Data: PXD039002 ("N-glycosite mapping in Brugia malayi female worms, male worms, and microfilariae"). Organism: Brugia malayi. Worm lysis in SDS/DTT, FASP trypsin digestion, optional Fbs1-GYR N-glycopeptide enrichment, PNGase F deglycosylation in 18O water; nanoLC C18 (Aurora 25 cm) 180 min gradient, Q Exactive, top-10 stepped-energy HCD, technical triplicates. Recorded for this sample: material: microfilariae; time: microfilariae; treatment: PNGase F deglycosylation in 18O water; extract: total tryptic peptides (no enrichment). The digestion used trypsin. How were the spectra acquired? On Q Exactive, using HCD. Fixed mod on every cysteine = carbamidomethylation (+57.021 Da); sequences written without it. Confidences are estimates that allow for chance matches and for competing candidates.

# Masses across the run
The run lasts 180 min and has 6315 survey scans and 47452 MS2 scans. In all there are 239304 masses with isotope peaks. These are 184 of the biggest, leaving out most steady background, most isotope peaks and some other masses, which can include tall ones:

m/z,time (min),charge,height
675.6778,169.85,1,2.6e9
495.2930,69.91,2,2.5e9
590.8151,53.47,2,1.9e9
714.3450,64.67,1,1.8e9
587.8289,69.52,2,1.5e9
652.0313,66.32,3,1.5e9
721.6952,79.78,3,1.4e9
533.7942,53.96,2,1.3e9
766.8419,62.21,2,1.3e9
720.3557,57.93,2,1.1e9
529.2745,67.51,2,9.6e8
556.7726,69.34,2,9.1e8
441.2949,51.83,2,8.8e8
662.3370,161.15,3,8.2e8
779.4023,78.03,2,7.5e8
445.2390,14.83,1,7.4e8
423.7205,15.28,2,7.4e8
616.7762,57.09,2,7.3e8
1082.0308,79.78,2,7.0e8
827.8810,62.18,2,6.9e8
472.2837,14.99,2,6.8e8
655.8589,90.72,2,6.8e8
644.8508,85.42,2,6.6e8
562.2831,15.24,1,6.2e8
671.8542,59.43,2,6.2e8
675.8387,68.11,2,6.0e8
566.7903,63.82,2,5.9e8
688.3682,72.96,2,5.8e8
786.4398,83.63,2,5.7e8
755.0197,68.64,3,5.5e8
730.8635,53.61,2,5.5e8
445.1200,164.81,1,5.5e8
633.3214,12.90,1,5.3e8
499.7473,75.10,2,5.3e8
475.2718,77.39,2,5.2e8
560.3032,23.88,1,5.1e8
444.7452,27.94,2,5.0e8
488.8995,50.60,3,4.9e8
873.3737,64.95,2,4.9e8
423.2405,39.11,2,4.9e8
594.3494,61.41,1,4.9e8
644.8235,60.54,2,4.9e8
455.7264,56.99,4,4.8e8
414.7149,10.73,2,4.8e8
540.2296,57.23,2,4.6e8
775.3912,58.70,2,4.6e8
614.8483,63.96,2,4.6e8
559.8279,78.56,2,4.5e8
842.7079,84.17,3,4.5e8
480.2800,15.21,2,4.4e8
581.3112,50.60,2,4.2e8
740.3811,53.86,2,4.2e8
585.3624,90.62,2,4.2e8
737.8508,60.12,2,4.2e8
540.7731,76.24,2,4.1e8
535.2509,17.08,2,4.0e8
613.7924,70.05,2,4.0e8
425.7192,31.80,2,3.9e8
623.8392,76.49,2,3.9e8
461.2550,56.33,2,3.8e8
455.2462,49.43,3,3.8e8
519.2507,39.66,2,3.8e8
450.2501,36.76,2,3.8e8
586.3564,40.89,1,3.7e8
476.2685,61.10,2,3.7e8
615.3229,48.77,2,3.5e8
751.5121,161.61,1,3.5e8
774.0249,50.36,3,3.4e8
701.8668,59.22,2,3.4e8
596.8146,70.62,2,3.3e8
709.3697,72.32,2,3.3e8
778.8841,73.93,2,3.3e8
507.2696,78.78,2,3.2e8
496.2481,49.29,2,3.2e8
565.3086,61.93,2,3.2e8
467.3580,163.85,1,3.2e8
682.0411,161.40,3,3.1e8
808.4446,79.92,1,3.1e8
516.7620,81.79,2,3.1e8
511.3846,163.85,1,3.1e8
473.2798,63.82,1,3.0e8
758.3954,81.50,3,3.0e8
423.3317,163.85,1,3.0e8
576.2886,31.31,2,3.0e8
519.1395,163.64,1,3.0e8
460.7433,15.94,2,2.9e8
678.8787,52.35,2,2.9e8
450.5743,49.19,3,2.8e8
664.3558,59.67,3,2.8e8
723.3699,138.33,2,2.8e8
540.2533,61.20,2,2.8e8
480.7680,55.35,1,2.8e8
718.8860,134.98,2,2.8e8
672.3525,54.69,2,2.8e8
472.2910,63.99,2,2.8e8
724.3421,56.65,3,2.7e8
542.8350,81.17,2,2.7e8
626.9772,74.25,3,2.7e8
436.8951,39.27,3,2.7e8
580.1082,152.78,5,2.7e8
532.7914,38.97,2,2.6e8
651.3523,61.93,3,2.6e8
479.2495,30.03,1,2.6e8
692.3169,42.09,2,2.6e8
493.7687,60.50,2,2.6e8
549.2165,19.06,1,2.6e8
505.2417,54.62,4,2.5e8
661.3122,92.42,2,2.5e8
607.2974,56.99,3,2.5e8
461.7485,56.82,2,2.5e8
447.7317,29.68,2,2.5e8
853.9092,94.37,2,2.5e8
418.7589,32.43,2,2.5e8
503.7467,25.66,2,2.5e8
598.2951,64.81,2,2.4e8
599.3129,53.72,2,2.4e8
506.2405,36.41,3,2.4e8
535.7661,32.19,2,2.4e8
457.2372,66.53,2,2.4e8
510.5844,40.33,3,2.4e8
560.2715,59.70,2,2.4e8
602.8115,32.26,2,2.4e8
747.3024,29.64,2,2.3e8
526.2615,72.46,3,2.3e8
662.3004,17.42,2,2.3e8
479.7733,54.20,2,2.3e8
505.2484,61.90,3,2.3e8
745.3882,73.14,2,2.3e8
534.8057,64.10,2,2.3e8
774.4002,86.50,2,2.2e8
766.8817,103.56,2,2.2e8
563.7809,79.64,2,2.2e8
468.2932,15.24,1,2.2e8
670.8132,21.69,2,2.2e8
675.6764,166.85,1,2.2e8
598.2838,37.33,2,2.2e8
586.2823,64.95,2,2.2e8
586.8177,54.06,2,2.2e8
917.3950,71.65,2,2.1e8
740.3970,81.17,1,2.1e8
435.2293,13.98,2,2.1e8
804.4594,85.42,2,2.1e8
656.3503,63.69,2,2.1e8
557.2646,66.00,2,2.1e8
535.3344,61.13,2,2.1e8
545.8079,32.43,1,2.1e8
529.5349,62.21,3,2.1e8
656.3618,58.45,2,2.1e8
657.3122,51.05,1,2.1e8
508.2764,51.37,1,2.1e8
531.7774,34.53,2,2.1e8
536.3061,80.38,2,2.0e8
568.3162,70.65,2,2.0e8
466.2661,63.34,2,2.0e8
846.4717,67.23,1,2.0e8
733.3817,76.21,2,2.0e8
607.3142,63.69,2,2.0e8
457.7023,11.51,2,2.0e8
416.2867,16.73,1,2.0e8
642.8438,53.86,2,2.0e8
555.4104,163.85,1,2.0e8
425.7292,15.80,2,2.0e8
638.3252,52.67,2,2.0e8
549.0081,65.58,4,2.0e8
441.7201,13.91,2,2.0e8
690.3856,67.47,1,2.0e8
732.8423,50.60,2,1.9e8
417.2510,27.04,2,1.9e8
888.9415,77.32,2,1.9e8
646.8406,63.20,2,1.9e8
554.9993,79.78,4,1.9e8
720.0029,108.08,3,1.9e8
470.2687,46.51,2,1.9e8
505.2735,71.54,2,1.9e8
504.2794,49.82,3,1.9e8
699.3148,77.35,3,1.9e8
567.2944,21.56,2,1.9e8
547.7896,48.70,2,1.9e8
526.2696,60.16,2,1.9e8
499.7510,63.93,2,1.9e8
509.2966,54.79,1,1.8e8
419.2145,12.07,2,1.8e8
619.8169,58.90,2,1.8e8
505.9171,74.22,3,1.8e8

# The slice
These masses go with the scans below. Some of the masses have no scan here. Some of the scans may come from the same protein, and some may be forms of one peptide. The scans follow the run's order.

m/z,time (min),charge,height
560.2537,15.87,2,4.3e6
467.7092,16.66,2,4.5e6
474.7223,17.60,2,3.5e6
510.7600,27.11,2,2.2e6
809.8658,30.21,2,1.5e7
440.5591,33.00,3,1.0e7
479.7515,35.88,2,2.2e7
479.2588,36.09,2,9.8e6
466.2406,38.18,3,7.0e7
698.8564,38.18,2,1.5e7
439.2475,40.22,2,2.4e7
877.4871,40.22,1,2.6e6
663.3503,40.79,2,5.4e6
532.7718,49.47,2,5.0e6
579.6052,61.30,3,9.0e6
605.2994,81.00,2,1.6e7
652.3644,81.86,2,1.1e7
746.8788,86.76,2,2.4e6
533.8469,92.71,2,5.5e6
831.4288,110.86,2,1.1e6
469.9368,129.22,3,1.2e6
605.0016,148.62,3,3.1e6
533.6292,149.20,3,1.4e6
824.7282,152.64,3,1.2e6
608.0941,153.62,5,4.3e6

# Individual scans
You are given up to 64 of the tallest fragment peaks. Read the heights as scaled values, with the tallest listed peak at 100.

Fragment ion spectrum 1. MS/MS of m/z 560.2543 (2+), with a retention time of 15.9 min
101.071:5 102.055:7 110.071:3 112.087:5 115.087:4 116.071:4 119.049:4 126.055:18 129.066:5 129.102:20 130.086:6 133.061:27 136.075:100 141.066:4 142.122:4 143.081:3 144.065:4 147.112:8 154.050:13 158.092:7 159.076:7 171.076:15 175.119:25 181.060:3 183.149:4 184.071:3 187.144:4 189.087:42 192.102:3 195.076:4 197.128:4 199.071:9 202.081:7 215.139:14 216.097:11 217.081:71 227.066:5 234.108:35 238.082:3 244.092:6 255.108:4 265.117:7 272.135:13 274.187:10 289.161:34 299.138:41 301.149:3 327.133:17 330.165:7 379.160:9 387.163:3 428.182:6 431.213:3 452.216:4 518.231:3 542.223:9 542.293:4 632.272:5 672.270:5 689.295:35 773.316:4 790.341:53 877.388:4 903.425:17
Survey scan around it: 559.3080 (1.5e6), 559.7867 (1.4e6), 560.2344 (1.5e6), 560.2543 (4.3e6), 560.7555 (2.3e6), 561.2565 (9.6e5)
Suggested sequence: SEITGNNDNR (0.99)
Source protein: CX domain-containing protein (Bm12733, A0A4E9F248)
Matched peaks: 217.081 b2; 790.341 y7; 189.087 a2; 689.295 y6; 289.161 y2; 175.119 y1; 903.425 y8; 215.139 int IT; 272.135 y2-17; 199.071 b2-18; 102.055 immonium E; 158.092 y1-17; 330.165 b3; 159.076 int TG; 632.272 y5; 112.087 immonium R-17; 672.270 y6-17; 197.128 int IT-18; 452.216 y8(2+); 187.144 int IT-28; 141.066 int TG-18; 773.316 y7-17; 431.213 b4; 518.231 y4; 387.163 y3-17

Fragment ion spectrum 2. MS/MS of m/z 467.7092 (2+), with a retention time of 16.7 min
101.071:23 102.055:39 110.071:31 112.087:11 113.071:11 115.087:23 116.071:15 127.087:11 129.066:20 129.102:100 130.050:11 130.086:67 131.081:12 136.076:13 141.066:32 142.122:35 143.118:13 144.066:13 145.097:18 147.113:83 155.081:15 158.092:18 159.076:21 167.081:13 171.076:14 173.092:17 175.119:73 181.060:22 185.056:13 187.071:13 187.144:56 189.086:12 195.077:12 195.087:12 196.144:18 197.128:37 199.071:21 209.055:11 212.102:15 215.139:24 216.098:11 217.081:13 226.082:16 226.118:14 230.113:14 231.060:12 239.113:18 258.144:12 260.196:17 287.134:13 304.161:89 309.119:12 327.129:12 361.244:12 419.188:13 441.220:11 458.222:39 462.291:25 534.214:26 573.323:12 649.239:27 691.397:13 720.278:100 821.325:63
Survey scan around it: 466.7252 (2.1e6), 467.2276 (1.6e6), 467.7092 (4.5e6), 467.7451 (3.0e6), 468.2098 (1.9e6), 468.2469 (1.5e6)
Suggested sequence: ITADDDER (0.99)
Source protein: Cadherin cytoplasmic region family protein (Bm6123, A0A4E9FL36)
Matched peaks: 720.278 y6; 304.161 y2; 175.119 y1; 821.325 y7; 187.144 a2; 102.055 immonium E; 197.128 b2-18; 649.239 y5; 534.214 y4; 215.139 b2; 158.092 y1-17; 287.134 y2-17; 419.188 y3; 112.087 immonium R-17

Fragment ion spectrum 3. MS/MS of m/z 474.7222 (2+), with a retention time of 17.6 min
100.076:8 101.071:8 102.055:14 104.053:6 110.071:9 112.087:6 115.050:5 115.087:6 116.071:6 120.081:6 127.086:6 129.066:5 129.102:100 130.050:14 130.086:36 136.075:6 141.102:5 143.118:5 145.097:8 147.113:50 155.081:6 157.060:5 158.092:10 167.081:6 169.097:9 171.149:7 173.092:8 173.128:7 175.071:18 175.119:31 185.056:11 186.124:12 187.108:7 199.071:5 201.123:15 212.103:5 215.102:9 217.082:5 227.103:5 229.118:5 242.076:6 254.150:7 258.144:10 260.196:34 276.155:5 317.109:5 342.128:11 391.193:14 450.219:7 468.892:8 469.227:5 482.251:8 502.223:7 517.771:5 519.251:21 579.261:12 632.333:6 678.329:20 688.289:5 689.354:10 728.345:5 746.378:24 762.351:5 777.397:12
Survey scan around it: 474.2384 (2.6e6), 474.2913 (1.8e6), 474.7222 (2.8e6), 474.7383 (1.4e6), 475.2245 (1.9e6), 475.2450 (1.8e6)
Suggested sequence: DSGGLQSER (0.99)
Source protein: Cadherin cytoplasmic region family protein (Bm6123, A0A4E9FL36)
Matched peaks: 175.119 y1; 746.378 y7; 519.251 y4; 175.071 a2; 391.193 y3; 102.055 immonium E; 185.056 b2-18; 689.354 y6; 158.092 y1-17; 101.071 immonium Q; 502.223 y4-17; 632.333 y5; 242.076 b3-18; 112.087 immonium R-17; 317.109 b4

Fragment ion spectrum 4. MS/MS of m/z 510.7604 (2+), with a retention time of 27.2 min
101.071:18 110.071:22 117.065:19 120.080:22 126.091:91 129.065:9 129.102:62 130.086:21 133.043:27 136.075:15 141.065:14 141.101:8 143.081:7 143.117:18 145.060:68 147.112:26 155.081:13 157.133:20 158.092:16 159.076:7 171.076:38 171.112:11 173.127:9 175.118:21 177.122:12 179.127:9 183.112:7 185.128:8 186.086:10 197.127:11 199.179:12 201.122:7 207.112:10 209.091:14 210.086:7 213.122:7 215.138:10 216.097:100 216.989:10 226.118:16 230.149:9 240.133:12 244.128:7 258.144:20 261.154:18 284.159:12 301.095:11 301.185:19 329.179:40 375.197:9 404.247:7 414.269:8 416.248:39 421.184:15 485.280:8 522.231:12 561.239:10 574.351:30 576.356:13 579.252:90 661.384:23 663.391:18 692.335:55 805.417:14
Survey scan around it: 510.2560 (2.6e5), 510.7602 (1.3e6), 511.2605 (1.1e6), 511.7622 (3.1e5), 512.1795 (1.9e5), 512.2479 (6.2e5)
Suggested sequence: SGALIGTCNK (0.99)
Source protein: BMA-PAT-4 (bma-pat-4, A0A0H5S8R0)
Matched peaks: 216.097 b3; 579.252 y5; 145.060 b2; 129.102 y1-18; 692.335 y6; 329.179 b4; 133.043 immonium C(cam); 147.112 y1; 130.086 y1-17; 301.185 a4; 117.065 a2; 261.154 y2; 421.184 y3; 805.417 y7; 522.231 y4; 561.239 y5-18; 244.128 y2-17

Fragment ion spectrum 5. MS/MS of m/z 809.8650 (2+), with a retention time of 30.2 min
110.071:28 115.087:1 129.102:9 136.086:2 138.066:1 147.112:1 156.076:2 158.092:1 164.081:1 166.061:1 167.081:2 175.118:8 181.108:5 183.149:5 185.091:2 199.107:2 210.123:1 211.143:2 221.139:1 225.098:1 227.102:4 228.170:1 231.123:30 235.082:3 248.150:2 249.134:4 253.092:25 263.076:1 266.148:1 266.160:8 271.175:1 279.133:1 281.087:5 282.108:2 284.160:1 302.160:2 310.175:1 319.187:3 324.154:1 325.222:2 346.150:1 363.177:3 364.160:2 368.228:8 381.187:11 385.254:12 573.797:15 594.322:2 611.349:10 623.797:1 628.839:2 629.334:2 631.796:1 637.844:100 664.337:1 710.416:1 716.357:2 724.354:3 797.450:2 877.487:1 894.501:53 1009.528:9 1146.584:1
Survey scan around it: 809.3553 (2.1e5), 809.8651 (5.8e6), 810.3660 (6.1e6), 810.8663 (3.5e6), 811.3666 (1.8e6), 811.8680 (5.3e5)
Suggested sequence: no reliable match

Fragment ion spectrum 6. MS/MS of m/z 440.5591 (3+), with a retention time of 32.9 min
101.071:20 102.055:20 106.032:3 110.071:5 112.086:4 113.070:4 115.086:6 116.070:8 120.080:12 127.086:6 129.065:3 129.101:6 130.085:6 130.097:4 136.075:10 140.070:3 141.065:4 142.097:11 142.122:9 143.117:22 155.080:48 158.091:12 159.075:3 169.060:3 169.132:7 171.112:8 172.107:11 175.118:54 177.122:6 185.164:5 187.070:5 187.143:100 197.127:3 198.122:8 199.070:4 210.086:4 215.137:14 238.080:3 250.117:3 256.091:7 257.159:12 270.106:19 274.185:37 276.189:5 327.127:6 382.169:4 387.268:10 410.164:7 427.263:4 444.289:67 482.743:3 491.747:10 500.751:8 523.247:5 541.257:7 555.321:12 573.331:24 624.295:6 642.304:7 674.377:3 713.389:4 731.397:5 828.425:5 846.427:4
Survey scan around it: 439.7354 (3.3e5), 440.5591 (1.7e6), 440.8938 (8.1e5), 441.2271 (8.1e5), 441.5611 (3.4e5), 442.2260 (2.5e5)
Suggested sequence: unidentified

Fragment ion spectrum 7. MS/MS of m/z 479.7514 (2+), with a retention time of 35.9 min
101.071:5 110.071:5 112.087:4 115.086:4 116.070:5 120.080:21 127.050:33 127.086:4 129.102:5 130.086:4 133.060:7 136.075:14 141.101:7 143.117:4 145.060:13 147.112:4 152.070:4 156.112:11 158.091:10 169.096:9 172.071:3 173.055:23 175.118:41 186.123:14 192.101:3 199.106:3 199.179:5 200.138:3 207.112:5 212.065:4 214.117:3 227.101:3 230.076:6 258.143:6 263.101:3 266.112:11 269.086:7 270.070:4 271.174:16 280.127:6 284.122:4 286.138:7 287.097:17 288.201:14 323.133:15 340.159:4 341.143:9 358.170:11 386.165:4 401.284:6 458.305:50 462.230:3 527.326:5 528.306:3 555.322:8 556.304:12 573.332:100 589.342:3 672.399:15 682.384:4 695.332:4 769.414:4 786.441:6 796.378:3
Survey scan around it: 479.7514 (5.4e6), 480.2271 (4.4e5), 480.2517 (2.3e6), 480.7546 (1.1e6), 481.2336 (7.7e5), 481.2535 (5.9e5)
Suggested sequence: GDNVN[Deamidated]GIIR (0.99)
Source protein: Superoxide dismutase [Cu-Zn] (Bm13727, A0A0H5S192)
Matched peaks: 573.332 y5; 458.305 y4; 175.118 y1; 173.055 b2; 287.097 b3; 271.174 y2-17; 672.399 y6; 288.201 y2; 186.123 int NV-28; 145.060 a2; 556.304 y5-17; 358.170 a4; 158.091 y1-17; 286.138 int N[Deamidated]GI; 269.086 b3-18; 401.284 y3; 230.076 int DN; 786.441 y7; 769.414 y7-17; 112.087 immonium R-17; 386.165 b4; 270.070 b3-17; 214.117 int NV

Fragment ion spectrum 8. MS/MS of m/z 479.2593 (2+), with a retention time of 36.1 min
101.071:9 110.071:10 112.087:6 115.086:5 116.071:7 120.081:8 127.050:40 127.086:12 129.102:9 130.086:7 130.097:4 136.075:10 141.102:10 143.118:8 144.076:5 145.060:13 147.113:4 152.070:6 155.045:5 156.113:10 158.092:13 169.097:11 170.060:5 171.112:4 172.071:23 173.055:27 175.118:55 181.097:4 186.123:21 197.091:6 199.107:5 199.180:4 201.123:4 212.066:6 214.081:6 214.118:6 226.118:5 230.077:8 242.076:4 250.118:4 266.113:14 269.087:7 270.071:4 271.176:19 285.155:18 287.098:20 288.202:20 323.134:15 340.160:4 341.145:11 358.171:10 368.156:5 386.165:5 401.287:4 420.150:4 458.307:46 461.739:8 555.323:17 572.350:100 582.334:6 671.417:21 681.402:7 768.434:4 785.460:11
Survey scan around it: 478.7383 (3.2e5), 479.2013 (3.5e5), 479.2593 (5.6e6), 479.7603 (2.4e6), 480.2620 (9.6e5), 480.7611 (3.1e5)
Against scan 7, the neutral mass is about 0.98 Da lighter. Recurring here: scan 7's b2, b3, b4, y1, y2, y3 and y4. Moved by the same mass: that scan's y5 to 572.350, y6 to 671.417, y7 to 785.460.
Suggested sequence: GDNVNGIIR (0.99)
Source protein: Superoxide dismutase [Cu-Zn] (Bm13727, A0A0H5S192)
Matched peaks: 572.350 y5; 175.118 y1; 458.307 y4; 173.055 b2; 172.071 int NG; 671.417 y6; 186.123 int NV-28; 287.098 b3; 288.202 y2; 271.176 y2-17; 285.155 int NGI; 555.323 y5-17; 145.060 a2; 158.092 y1-17; 785.460 y7; 358.171 a4; 230.077 int DN; 143.118 int GI-28; 269.087 b3-18; 112.087 immonium R-17; 214.118 int NV; 386.165 b4; 368.156 b4-18; 144.076 int NG-28; 155.045 b2-18; 768.434 y7-17; 171.112 int GI; 401.287 y3; 270.071 b3-17

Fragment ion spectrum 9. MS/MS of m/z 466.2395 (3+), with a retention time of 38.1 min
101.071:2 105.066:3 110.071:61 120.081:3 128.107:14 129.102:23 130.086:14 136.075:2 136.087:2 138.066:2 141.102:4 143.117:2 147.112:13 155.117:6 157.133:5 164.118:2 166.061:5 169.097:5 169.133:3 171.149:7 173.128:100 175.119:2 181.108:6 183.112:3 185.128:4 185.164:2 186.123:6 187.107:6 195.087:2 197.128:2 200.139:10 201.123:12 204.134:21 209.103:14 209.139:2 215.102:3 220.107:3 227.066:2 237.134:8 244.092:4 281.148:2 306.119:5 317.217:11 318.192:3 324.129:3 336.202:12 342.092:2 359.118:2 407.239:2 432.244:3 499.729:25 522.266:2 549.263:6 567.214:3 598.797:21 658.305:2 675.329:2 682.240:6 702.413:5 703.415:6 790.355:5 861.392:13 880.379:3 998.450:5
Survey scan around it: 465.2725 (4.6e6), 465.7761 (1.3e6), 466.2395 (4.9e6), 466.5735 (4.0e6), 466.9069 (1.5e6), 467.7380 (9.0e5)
Suggested sequence: SIVVHADQDDLGK (0.99)
Source protein: Superoxide dismutase [Cu-Zn] (Bm13727, A0A0H5S192)
Matched peaks: 173.128 a2; 110.071 immonium H; 499.729 y9(2+); 129.102 y1-18; 598.797 y11(2+); 204.134 y2; 130.086 y1-17; 209.103 int HA; 147.112 y1; 861.392 y8; 201.123 b2; 336.202 int VVH; 317.217 y3; 237.134 int VH; 549.263 y10(2+); 181.108 int HA-28; 187.107 y2-17; 186.123 y2-18; 790.355 y7; 998.450 y9; 244.092 int DQ; 432.244 y4; 324.129 int HAD; 183.112 b2-18; 675.329 y6; 359.118 int DQD; 101.071 immonium Q; 209.139 int VH-28; 658.305 y6-17; 407.239 int VVHA

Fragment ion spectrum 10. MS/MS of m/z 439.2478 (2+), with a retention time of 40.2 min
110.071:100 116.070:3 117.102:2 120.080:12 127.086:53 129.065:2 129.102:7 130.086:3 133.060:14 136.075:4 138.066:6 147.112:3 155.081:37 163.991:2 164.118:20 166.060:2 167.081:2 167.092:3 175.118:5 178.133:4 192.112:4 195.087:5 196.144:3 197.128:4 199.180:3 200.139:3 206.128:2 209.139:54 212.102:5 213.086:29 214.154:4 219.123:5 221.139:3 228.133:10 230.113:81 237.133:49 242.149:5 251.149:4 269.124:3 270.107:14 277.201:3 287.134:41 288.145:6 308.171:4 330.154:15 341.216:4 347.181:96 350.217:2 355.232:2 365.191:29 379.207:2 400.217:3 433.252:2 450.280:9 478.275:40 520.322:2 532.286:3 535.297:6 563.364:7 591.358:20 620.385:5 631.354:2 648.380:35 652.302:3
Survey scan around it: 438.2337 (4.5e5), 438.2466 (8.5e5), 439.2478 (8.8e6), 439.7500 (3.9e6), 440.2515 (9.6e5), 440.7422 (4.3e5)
Suggested sequence: HVQLLGPN (0.99)
Source protein: Superoxide dismutase [Cu-Zn] (Bm13727, A0A0H5S192)
Matched peaks: 110.071 immonium H; 347.181 b3-18; 230.113 y2; 209.139 a2; 127.086 int GP-28; 237.133 b2; 287.134 y3; 478.275 b4; 155.081 int GP; 648.380 b6; 365.191 b3; 213.086 y2-17; 591.358 b5; 133.060 y1; 270.107 y3-17; 228.133 int VQ; 450.280 a4; 563.364 a5; 620.385 a6; 219.123 b2-18; 242.149 int QL; 212.102 y2-18; 214.154 int QL-28; 341.216 int VQL; 200.139 int VQ-28; 400.217 y4; 269.124 y3-18; 355.232 int QLL; 631.354 b6-17

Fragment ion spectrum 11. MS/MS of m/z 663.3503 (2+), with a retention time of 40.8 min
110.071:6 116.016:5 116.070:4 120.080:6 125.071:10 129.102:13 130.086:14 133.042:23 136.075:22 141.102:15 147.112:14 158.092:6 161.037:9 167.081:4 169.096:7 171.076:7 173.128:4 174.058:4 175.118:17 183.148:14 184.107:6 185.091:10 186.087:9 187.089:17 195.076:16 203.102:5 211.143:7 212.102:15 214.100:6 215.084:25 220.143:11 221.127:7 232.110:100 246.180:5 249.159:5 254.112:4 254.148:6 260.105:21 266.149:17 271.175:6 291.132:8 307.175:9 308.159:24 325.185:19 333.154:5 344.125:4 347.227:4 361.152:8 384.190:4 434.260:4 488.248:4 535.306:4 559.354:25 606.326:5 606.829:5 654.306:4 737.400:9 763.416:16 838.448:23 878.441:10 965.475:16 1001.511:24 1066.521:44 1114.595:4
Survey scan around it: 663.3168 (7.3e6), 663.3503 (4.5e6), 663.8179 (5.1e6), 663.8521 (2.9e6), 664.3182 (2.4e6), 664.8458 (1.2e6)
Suggested sequence: NPLYTTTTSTVK (0.99)
Source protein: CX domain-containing protein (Bm12733, A0A4E9F248)
Matched peaks: 1001.511 y9; 308.159 b3-17; 838.448 y8; 136.075 immonium Y; 325.185 b3; 195.076 b2-17; 212.102 b2; 147.112 y1; 130.086 y1-17; 129.102 y1-18; 737.400 y7; 307.175 b3-18; 184.107 a2; 606.829 y11(2+) M+1; 606.326 y11(2+); 246.180 y2; 535.306 y5; 1114.595 y10; 488.248 b4; 347.227 y3; 434.260 y4

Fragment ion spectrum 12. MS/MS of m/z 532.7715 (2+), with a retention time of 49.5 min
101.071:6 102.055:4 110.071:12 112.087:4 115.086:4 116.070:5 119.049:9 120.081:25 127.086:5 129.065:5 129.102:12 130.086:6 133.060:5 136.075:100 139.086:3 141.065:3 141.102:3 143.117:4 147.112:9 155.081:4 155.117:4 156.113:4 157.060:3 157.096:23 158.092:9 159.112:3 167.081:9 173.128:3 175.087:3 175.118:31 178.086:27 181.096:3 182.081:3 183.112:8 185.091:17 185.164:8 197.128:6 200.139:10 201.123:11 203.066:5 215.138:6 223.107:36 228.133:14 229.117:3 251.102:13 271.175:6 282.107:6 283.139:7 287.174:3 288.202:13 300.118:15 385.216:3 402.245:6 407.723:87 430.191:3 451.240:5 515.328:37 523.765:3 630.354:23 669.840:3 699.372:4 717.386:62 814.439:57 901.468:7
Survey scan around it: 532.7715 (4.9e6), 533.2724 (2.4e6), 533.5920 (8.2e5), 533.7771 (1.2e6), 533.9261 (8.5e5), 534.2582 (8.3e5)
Suggested sequence: YSPSDLNIR (0.99)
Source protein: BMA-PAT-4 (bma-pat-4, A0A0H5S8R0)
Matched peaks: 136.075 immonium Y; 407.723 y7(2+); 717.386 y6; 814.439 y7; 515.328 y4; 223.107 a2; 175.118 y1; 157.096 int SP-28; 630.354 y5; 185.091 int SP; 300.118 int PSD; 228.133 int LN; 288.202 y2; 251.102 b2; 201.123 int DL-28; 200.139 int LN-28; 158.092 y1-17; 167.081 int SP-18; 901.468 y8; 271.175 y2-17; 402.245 y3; 282.107 int PSD-18; 451.240 y8(2+); 203.066 int SD; 112.087 immonium R-17; 699.372 y6-18; 523.765 prec-18(2+); 229.117 int DL; 430.191 int SDLN; 385.216 y3-17

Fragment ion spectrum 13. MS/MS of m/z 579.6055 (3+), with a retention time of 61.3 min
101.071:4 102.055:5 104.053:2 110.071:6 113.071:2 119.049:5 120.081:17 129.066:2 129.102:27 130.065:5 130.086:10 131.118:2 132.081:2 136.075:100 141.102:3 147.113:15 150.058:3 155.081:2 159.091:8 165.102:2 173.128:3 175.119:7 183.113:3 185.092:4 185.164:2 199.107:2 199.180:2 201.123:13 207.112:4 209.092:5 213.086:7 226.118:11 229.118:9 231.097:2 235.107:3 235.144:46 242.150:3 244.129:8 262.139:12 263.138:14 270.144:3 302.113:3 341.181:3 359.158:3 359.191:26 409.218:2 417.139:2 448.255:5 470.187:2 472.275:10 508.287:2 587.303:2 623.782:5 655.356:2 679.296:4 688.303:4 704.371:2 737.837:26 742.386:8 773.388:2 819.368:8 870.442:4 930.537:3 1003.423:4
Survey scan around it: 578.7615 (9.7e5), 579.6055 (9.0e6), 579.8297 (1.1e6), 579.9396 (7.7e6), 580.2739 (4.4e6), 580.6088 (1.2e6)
Suggested sequence: VYVEDKDDWDLPDK (0.99)
Source protein: Cadherin cytoplasmic region family protein (Bm6123, A0A4E9FL36)
Matched peaks: 136.075 immonium Y; 235.144 a2; 129.102 y1-18; 359.191 y3; 737.837 y12(2+); 147.113 y1; 263.138 b2; 201.123 int VE-28; 262.139 y2; 130.086 y1-17; 472.275 y4; 229.118 int VE; 159.091 immonium W; 819.368 y13(2+); 244.129 y2-18; 213.086 int PD; 102.055 immonium E; 623.782 y10(2+); 688.303 y11(2+); 679.296 y11-18(2+); 185.092 int PD-28; 341.181 y3-18; 359.158 int DKD; 302.113 int DW; 587.303 y5; 417.139 int DDW; 773.388 y6

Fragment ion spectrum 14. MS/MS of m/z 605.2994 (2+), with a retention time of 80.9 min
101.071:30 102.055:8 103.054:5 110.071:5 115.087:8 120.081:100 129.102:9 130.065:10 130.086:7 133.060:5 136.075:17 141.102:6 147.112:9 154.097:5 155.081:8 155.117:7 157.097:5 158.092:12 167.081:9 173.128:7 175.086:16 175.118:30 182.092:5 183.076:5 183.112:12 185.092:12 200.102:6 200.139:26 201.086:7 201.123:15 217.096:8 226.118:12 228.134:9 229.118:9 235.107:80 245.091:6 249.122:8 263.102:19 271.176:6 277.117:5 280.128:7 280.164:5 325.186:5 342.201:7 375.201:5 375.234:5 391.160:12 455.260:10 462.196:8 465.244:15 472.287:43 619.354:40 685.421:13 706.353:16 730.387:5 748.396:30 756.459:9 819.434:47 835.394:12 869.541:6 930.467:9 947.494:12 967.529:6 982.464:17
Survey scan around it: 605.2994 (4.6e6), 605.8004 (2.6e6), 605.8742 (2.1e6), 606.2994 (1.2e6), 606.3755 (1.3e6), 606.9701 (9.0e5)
Suggested sequence: DFQAEFPSLR (0.99)
Source protein: BMA-PAT-4 (bma-pat-4, A0A0H5S8R0)
Matched peaks: 120.081 immonium F; 235.107 a2; 819.434 y7; 472.287 y4; 619.354 y5; 101.071 immonium Q; 748.396 y6; 175.118 y1; 263.102 b2; 201.123 int SL; 465.244 y8-18(2+); 185.092 int PS; 158.092 y1-17; 947.494 y8; 183.112 int SL-18; 391.160 b3; 455.260 y4-17; 930.467 y8-17; 167.081 int PS-18; 102.055 immonium E; 462.196 b4; 249.122 int EF-28; 201.086 int AE; 173.128 int SL-28; 245.091 b2-18; 271.176 y2-17; 200.102 int QA; 277.117 int EF; 157.097 int PS-28; 375.234 y3; 730.387 y6-18; 183.076 int AE-18
Looks chimeric with: LDILAPQVTIK, 2+, precursor 605.87. Ions: 147.112 y1; 229.118 b2; 342.201 b3; 685.421 y6; 756.459 y7; 869.541 y8

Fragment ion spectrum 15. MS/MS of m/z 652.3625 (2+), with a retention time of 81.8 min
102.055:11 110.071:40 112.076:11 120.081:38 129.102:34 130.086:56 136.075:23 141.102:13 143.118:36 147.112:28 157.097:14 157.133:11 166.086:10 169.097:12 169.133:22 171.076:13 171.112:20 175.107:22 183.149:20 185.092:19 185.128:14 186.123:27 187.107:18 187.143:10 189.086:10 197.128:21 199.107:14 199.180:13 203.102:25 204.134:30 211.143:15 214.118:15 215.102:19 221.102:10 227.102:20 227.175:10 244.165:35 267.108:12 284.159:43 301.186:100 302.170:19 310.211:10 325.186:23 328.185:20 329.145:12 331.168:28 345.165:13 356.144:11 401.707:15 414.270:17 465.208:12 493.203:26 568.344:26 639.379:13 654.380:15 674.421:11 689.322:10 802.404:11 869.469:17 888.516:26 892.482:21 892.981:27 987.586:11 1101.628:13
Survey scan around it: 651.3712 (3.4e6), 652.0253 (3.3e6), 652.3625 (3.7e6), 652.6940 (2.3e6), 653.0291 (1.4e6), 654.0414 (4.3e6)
Suggested sequence: TTNVDVLFLPGK (0.90)
Source protein: Cadherin cytoplasmic region family protein (Bm6123, A0A4E9FL36)
Matched peaks: 301.186 y3; 130.086 y1-17; 284.159 y3-17; 120.081 immonium F; 129.102 y1-18; 204.134 y2; 147.112 y1; 186.123 y2-18; 888.516 y8; 203.102 b2; 175.107 a2; 328.185 int DVL; 185.092 b2-18; 187.107 y2-17; 414.270 y4; 1101.628 y10; 329.145 int NVD; 674.421 y6; 987.586 y9

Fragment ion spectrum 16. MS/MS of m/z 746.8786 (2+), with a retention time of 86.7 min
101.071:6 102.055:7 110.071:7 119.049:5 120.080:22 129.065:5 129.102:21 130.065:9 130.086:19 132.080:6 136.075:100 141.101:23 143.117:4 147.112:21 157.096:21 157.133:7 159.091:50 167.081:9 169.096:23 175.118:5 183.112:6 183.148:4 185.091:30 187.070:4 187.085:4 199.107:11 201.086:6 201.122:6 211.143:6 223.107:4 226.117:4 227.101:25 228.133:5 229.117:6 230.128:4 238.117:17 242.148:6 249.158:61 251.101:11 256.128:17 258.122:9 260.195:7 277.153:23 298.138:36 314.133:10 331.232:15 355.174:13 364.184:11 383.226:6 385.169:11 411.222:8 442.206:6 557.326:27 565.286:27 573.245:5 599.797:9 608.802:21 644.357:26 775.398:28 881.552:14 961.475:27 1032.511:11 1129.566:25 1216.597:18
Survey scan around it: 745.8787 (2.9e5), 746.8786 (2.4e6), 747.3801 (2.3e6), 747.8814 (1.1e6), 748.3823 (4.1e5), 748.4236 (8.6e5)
Suggested sequence: LYSPAWMSPEALK (0.99)
Source protein: BMA-PAT-4 (bma-pat-4, A0A0H5S8R0)
Matched peaks: 136.075 immonium Y; 249.158 a2; 159.091 immonium W; 298.138 int PEA; 185.091 int SP; 775.398 y7; 565.286 y10(2+); 961.475 y8; 557.326 y5; 644.357 y6; 227.101 int PE; 1129.566 y10; 277.153 b2; 169.096 int PA; 141.101 int PA-28; 157.096 int SP-28; 147.112 y1; 129.102 y1-18; 608.802 y11(2+); 130.086 y1-17; 1216.597 y11; 256.128 int SPA; 238.117 int SPA-18; 331.232 y3; 355.174 int PAW; 1032.511 y9; 364.184 b3; 385.169 int SPEA; 199.107 int PE-28; 251.101 int YS; 314.133 int SPE; 599.797 y11-18(2+); 258.122 int AW; 167.081 int SP-18; 411.222 int PEAL; 260.195 y2; 102.055 immonium E; 442.206 int SPAW; 201.086 int EA; 573.245 int PAWMS; 223.107 int YS-28; 230.128 int AW-28

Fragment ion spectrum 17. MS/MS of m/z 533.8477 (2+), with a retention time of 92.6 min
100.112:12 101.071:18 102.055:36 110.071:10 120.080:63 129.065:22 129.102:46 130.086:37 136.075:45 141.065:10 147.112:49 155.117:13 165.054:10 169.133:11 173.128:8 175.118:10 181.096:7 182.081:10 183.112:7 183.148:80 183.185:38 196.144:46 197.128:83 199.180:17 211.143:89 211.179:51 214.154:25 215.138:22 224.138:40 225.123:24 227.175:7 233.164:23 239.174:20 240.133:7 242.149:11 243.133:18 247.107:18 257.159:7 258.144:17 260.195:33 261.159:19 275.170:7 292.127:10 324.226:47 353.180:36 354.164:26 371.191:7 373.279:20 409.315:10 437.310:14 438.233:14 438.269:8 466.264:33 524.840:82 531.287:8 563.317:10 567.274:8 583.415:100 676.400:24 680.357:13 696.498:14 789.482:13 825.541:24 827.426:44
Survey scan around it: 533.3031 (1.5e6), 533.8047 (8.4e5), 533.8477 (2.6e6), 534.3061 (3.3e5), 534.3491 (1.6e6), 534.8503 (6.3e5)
Suggested sequence: QLEIPIILK (0.99)
Source protein: Cadherin cytoplasmic region family protein (Bm6123, A0A4E9FL36)
Matched peaks: 583.415 y5; 524.840 prec-18(2+); 147.112 y1; 324.226 int IPI; 129.102 y1-18; 224.138 b2-18; 130.086 y1-17; 353.180 b3-18; 102.055 immonium E; 260.195 y2; 466.264 b4-18; 354.164 b3-17; 214.154 a2; 676.400 b6-18; 225.123 b2-17; 825.541 y7; 373.279 y3; 101.071 a1; 437.310 int IPII; 696.498 y6; 789.482 b7-18; 242.149 b2; 563.317 b5-18; 371.191 b3

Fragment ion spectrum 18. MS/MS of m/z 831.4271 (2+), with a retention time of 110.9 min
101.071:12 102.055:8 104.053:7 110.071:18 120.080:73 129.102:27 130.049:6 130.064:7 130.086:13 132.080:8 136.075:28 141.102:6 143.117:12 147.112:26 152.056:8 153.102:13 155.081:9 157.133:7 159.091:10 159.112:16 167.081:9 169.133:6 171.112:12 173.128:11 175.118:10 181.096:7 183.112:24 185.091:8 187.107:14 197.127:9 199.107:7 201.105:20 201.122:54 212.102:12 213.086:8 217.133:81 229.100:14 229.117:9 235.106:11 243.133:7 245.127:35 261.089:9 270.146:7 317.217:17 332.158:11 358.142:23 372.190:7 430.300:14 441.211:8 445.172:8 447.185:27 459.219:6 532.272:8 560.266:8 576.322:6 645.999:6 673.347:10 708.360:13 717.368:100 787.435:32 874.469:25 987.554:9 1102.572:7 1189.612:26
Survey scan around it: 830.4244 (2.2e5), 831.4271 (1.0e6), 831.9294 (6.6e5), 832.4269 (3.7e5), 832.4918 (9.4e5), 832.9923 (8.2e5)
Suggested sequence: EVPFSDLSPMEIGIK (0.99)
Source protein: BMA-PAT-4 (bma-pat-4, A0A0H5S8R0)
Matched peaks: 717.368 y13(2+); 217.133 int PF-28; 120.080 immonium F; 201.122 a2; 245.127 int PF; 787.435 y7; 447.185 int PFSD; 129.102 y1-18; 147.112 y1; 1189.612 y11; 874.469 y8; 358.142 int PME; 201.105 int PM-28; 317.217 y3; 430.300 y4; 229.100 int PM; 708.360 y13-18(2+); 130.086 y1-17; 171.112 int IG; 143.117 int IG-28; 235.106 int FS; 332.158 int PFS; 229.117 b2; 197.127 int VP; 987.554 y9; 261.089 int ME; 167.081 int SP-18; 185.091 int SP; 445.172 int SPME; 532.272 a5; 560.266 b5; 102.055 a1; 1102.572 y10; 243.133 int EI; 104.053 immonium M; 169.133 int VP-28

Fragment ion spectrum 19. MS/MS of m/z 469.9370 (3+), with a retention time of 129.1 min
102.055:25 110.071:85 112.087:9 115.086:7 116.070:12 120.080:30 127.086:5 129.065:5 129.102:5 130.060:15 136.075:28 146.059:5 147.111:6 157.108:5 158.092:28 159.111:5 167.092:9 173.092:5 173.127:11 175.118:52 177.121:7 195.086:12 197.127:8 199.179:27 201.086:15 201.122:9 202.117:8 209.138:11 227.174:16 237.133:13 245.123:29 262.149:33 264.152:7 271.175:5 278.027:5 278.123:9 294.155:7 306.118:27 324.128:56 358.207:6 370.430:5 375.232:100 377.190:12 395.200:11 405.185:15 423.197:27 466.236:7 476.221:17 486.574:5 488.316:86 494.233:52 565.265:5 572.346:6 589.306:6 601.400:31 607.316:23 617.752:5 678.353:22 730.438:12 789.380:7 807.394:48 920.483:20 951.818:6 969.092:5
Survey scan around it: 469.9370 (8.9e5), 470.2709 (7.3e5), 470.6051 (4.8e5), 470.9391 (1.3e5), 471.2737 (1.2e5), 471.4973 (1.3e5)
Suggested sequence: EGHVAIAELLLSR (0.99)
Source protein: BMA-PAT-4 (bma-pat-4, A0A0H5S8R0)
Matched peaks: 375.232 y3; 488.316 y4; 110.071 immonium H; 324.128 b3; 494.233 b5; 175.118 y1; 807.394 b8; 262.149 y2; 601.400 y5; 245.123 y2-17; 158.092 y1-17; 306.118 b3-18; 199.179 int LL-28; 423.197 b4; 102.055 a1; 607.316 b6; 678.353 b7; 920.483 b9; 476.221 b5-18; 227.174 int LL; 201.086 int AE; 405.185 b4-18; 237.133 int HV; 730.438 y6; 195.086 int GH; 395.200 a4; 209.138 int HV-28; 173.127 int LS-28; 167.092 int GH-28; 201.122 int LS; 112.087 immonium R-17; 466.236 a5; 789.380 b8-18; 294.155 int GHV; 589.306 b6-18; 358.207 y3-17; 157.108 y1-18; 173.092 int AE-28

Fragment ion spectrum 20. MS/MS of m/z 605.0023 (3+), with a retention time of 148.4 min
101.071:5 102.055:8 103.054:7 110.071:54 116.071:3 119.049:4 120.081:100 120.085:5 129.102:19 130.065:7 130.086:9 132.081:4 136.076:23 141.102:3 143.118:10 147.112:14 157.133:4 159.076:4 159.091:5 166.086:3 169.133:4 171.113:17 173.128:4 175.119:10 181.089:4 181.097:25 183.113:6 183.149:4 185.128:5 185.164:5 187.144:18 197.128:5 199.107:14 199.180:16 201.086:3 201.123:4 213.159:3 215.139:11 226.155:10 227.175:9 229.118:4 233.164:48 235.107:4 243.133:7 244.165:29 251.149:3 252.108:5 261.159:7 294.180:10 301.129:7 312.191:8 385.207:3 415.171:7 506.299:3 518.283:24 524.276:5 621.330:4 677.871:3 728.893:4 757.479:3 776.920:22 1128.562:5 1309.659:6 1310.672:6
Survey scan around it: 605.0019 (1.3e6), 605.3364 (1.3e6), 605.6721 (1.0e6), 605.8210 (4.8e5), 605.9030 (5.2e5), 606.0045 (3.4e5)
Suggested sequence: FIPTIIEEINHYVPK (0.99)
Source protein: N-acylethanolamine-hydrolyzing acid amidase (A0A8L7TFG3)
Matched peaks: 120.081 immonium F; 110.071 immonium H; 233.164 a2; 244.165 y2; 181.097 int PT-18; 518.283 y13(3+); 136.076 immonium Y; 776.920 y13(2+); 129.102 y1-18; 187.144 int TI-28; 171.113 int PT-28; 199.180 int II-28; 199.107 int PT; 147.112 y1; 215.139 int TI; 294.180 int IPT-18; 226.155 y2-18; 130.086 y1-17; 227.175 int II; 102.055 immonium E; 312.191 int IPT; 243.133 int IE; 301.129 int HY; 261.159 b2; 415.171 int NHY; 1128.562 y9; 252.108 int NH; 197.128 int VP; 621.330 y10(2+); 169.133 int VP-28; 677.871 y11(2+); 506.299 y4

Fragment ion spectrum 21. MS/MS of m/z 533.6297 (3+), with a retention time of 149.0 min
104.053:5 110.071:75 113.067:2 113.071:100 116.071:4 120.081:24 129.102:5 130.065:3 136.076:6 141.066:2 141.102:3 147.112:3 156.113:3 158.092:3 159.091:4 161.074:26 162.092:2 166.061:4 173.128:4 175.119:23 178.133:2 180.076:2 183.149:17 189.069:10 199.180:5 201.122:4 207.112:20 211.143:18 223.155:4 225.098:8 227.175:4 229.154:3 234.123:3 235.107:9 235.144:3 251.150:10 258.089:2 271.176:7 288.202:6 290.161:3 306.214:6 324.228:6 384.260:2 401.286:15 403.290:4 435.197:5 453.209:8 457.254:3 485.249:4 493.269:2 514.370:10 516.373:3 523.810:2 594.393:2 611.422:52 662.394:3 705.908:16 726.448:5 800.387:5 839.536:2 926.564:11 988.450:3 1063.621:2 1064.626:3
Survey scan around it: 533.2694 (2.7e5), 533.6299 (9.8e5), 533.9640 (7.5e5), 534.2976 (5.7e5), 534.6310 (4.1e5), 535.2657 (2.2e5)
Suggested sequence: GMSFLHSLDPLILR (0.99)
Source protein: BMA-PAT-4 (bma-pat-4, A0A0H5S8R0)
Matched peaks: 110.071 immonium H; 611.422 y5; 161.074 a2; 120.081 immonium F; 175.119 y1; 207.112 int SF-28; 211.143 int PL; 183.149 int PL-28; 705.908 y12(2+); 401.286 y3; 926.564 y8; 514.370 y4; 251.150 int LH; 189.069 b2; 235.107 int SF; 453.209 int HSLD; 225.098 int HS; 271.176 y2-17; 306.214 y5(2+); 324.228 int PLI; 288.202 y2; 104.053 immonium M; 726.448 y6; 199.180 int LI-28; 173.128 int SL-28; 223.155 int LH-28; 227.175 int LI; 201.122 int SL; 485.249 int SFLH; 988.450 b9; 662.394 y11(2+); 1064.626 y9 M+1; 158.092 y1-17; 594.393 y5-17; 258.089 b3-18; 1063.621 y9; 839.536 y7; 384.260 y3-17

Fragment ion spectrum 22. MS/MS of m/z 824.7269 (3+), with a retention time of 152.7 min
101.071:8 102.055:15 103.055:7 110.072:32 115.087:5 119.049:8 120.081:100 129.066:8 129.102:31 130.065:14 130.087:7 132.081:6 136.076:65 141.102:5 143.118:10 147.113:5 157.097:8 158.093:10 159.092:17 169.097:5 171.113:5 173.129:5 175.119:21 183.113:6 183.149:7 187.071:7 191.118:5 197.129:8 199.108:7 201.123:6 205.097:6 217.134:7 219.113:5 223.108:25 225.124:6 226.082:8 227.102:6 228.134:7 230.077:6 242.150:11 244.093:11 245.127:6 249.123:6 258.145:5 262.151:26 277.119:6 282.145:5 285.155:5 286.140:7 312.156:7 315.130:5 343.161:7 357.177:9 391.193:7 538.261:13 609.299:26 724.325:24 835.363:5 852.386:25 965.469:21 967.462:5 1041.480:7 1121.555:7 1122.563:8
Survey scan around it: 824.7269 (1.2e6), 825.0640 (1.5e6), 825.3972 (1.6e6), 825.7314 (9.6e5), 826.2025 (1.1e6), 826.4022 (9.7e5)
Suggested sequence: GVEGLNEINDYFGVIQDAFESR (0.99)
Source protein: BMA-NKCC-1 (Bma-nkcc-1, A0A1I9GEI1)
Matched peaks: 120.081 immonium F; 136.076 immonium Y; 129.102 a2; 262.151 y2; 609.299 y5; 852.386 y7; 724.325 y6; 965.469 y8; 175.119 y1; 102.055 immonium E; 538.261 y4; 242.150 int IQ; 244.093 int NE; 158.093 y1-17; 143.118 int GL-28; 357.177 int LNE; 226.082 int NE-18; 101.071 immonium Q; 157.097 b2; 1122.563 y10 M+1; 391.193 y3; 343.161 b4; 1121.555 y10; 187.071 int EG; 286.140 b3; 228.134 int LN; 1041.480 b10; 277.119 int FE; 249.123 int FE-28; 230.077 int ND; 205.097 int FG; 245.127 y2-17; 191.118 int AF-28; 315.130 int QDA; 258.145 a3; 171.113 int GL; 285.155 int GLN; 835.363 y7-17; 219.113 int AF

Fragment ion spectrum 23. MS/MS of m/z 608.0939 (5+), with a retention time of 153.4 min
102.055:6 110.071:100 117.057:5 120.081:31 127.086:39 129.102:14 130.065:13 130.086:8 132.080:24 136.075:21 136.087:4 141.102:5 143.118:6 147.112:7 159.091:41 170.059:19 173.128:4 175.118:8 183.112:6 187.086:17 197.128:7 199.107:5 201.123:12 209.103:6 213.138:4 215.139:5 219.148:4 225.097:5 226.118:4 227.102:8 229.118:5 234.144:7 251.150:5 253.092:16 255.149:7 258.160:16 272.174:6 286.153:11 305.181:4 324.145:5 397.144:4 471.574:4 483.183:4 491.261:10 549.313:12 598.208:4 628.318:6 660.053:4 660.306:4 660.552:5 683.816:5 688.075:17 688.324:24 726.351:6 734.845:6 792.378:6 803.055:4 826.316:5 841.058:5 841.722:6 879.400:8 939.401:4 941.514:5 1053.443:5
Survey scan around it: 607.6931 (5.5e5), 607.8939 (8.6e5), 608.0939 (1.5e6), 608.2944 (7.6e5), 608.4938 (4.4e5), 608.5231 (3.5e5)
Suggested sequence: VWLDDTEHDLNIGDDHAFSLLHWASK via the M+2 peak (0.90)
Source protein: BMA-PAT-4 (bma-pat-4, A0A0H5S8R0)
Matched peaks: 110.071 immonium H; 159.091 immonium W; 120.081 immonium F; 253.092 int HD; 258.160 a2; 129.102 y1-18; 201.123 int SL; 286.153 b2; 491.261 y4; 130.086 y1-17; 879.400 y23(3+); 147.112 y1; 234.144 y2; 183.112 int SL-18; 209.103 int HA; 792.378 y14(2+); 102.055 immonium E; 628.318 y5; 726.351 b12(2+); 324.145 int HW; 225.097 int HD-28; 251.150 int LH; 841.058 y22(3+); 229.118 int LD; 941.514 y8; 803.055 b21(3+); 483.183 int DTEH; 173.128 int SL-28; 305.181 y3

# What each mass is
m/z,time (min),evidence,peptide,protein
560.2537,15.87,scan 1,SEITGNNDNR,CX domain-containing protein (A0A4E9F248)
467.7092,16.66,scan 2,ITADDDER,Cadherin cytoplasmic region family protein (A0A4E9FL36)
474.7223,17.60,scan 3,DSGGLQSER,Cadherin cytoplasmic region family protein (A0A4E9FL36)
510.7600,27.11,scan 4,SGALIGTCNK,bma-pat-4
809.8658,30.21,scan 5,unassigned,-
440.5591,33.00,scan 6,unassigned,-
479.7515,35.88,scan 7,GDNVN[Deamidated]GIIR,Superoxide dismutase [Cu-Zn] (A0A0H5S192)
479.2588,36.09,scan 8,GDNVNGIIR,Superoxide dismutase [Cu-Zn] (A0A0H5S192)
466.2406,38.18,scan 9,SIVVHADQDDLGK,Superoxide dismutase [Cu-Zn] (A0A0H5S192)
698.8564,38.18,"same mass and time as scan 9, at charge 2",SIVVHADQDDLGK,Superoxide dismutase [Cu-Zn] (A0A0H5S192)
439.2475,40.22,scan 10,HVQLLGPN,Superoxide dismutase [Cu-Zn] (A0A0H5S192)
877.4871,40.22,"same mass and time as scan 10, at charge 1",HVQLLGPN,Superoxide dismutase [Cu-Zn] (A0A0H5S192)
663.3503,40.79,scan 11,NPLYTTTTSTVK,CX domain-containing protein (A0A4E9F248)
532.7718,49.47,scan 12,YSPSDLNIR,bma-pat-4
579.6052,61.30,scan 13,VYVEDKDDWDLPDK,Cadherin cytoplasmic region family protein (A0A4E9FL36)
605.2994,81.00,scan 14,DFQAEFPSLR,bma-pat-4
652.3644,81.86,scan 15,TTNVDVLFLPGK,Cadherin cytoplasmic region family protein (A0A4E9FL36)
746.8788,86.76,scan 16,LYSPAWMSPEALK,bma-pat-4
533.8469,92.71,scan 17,QLEIPIILK,Cadherin cytoplasmic region family protein (A0A4E9FL36)
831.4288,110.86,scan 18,EVPFSDLSPMEIGIK,bma-pat-4
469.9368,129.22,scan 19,EGHVAIAELLLSR,bma-pat-4
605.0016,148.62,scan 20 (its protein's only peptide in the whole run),FIPTIIEEINHYVPK,N-acylethanolamine-hydrolyzing acid amidase (A0A8L7TFG3) (rests on one peptide)
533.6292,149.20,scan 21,GMSFLHSLDPLILR,bma-pat-4
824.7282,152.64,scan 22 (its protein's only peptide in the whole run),GVEGLNEINDYFGVIQDAFESR,Bma-nkcc-1 (rests on one peptide)
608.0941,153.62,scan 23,VWLDDTEHDLNIGDDHAFSLLHWASK via the M+2 peak,bma-pat-4

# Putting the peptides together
- Scans 1 and 11: 2 peptides of CX domain-containing protein (Bm12733, A0A4E9F248). These scans cover residues 162-173 and 210-219 of its 287 residues.
- Scans 2, 3, 13, 15 and 17: 5 peptides of Cadherin cytoplasmic region family protein (Bm6123, A0A4E9FL36). These scans cover residues 343-360, 401-414, 813-820 and 954-965 of its 1354 residues.
- Scans 4, 12, 14, 16, 18, 19, 21 and 23: 8 peptides of BMA-PAT-4 (bma-pat-4, A0A0H5S8R0). These scans cover residues 35-73, 139-148, 251-260, 319-332, 365-386 and 404-418 of its 467 residues.
- Scans 7, 8, 9 and 10: 3 peptides of Superoxide dismutase [Cu-Zn] (Bm13727, A0A0H5S192). These scans cover residues 11-19, 103-110 and 116-128 of its 158 residues.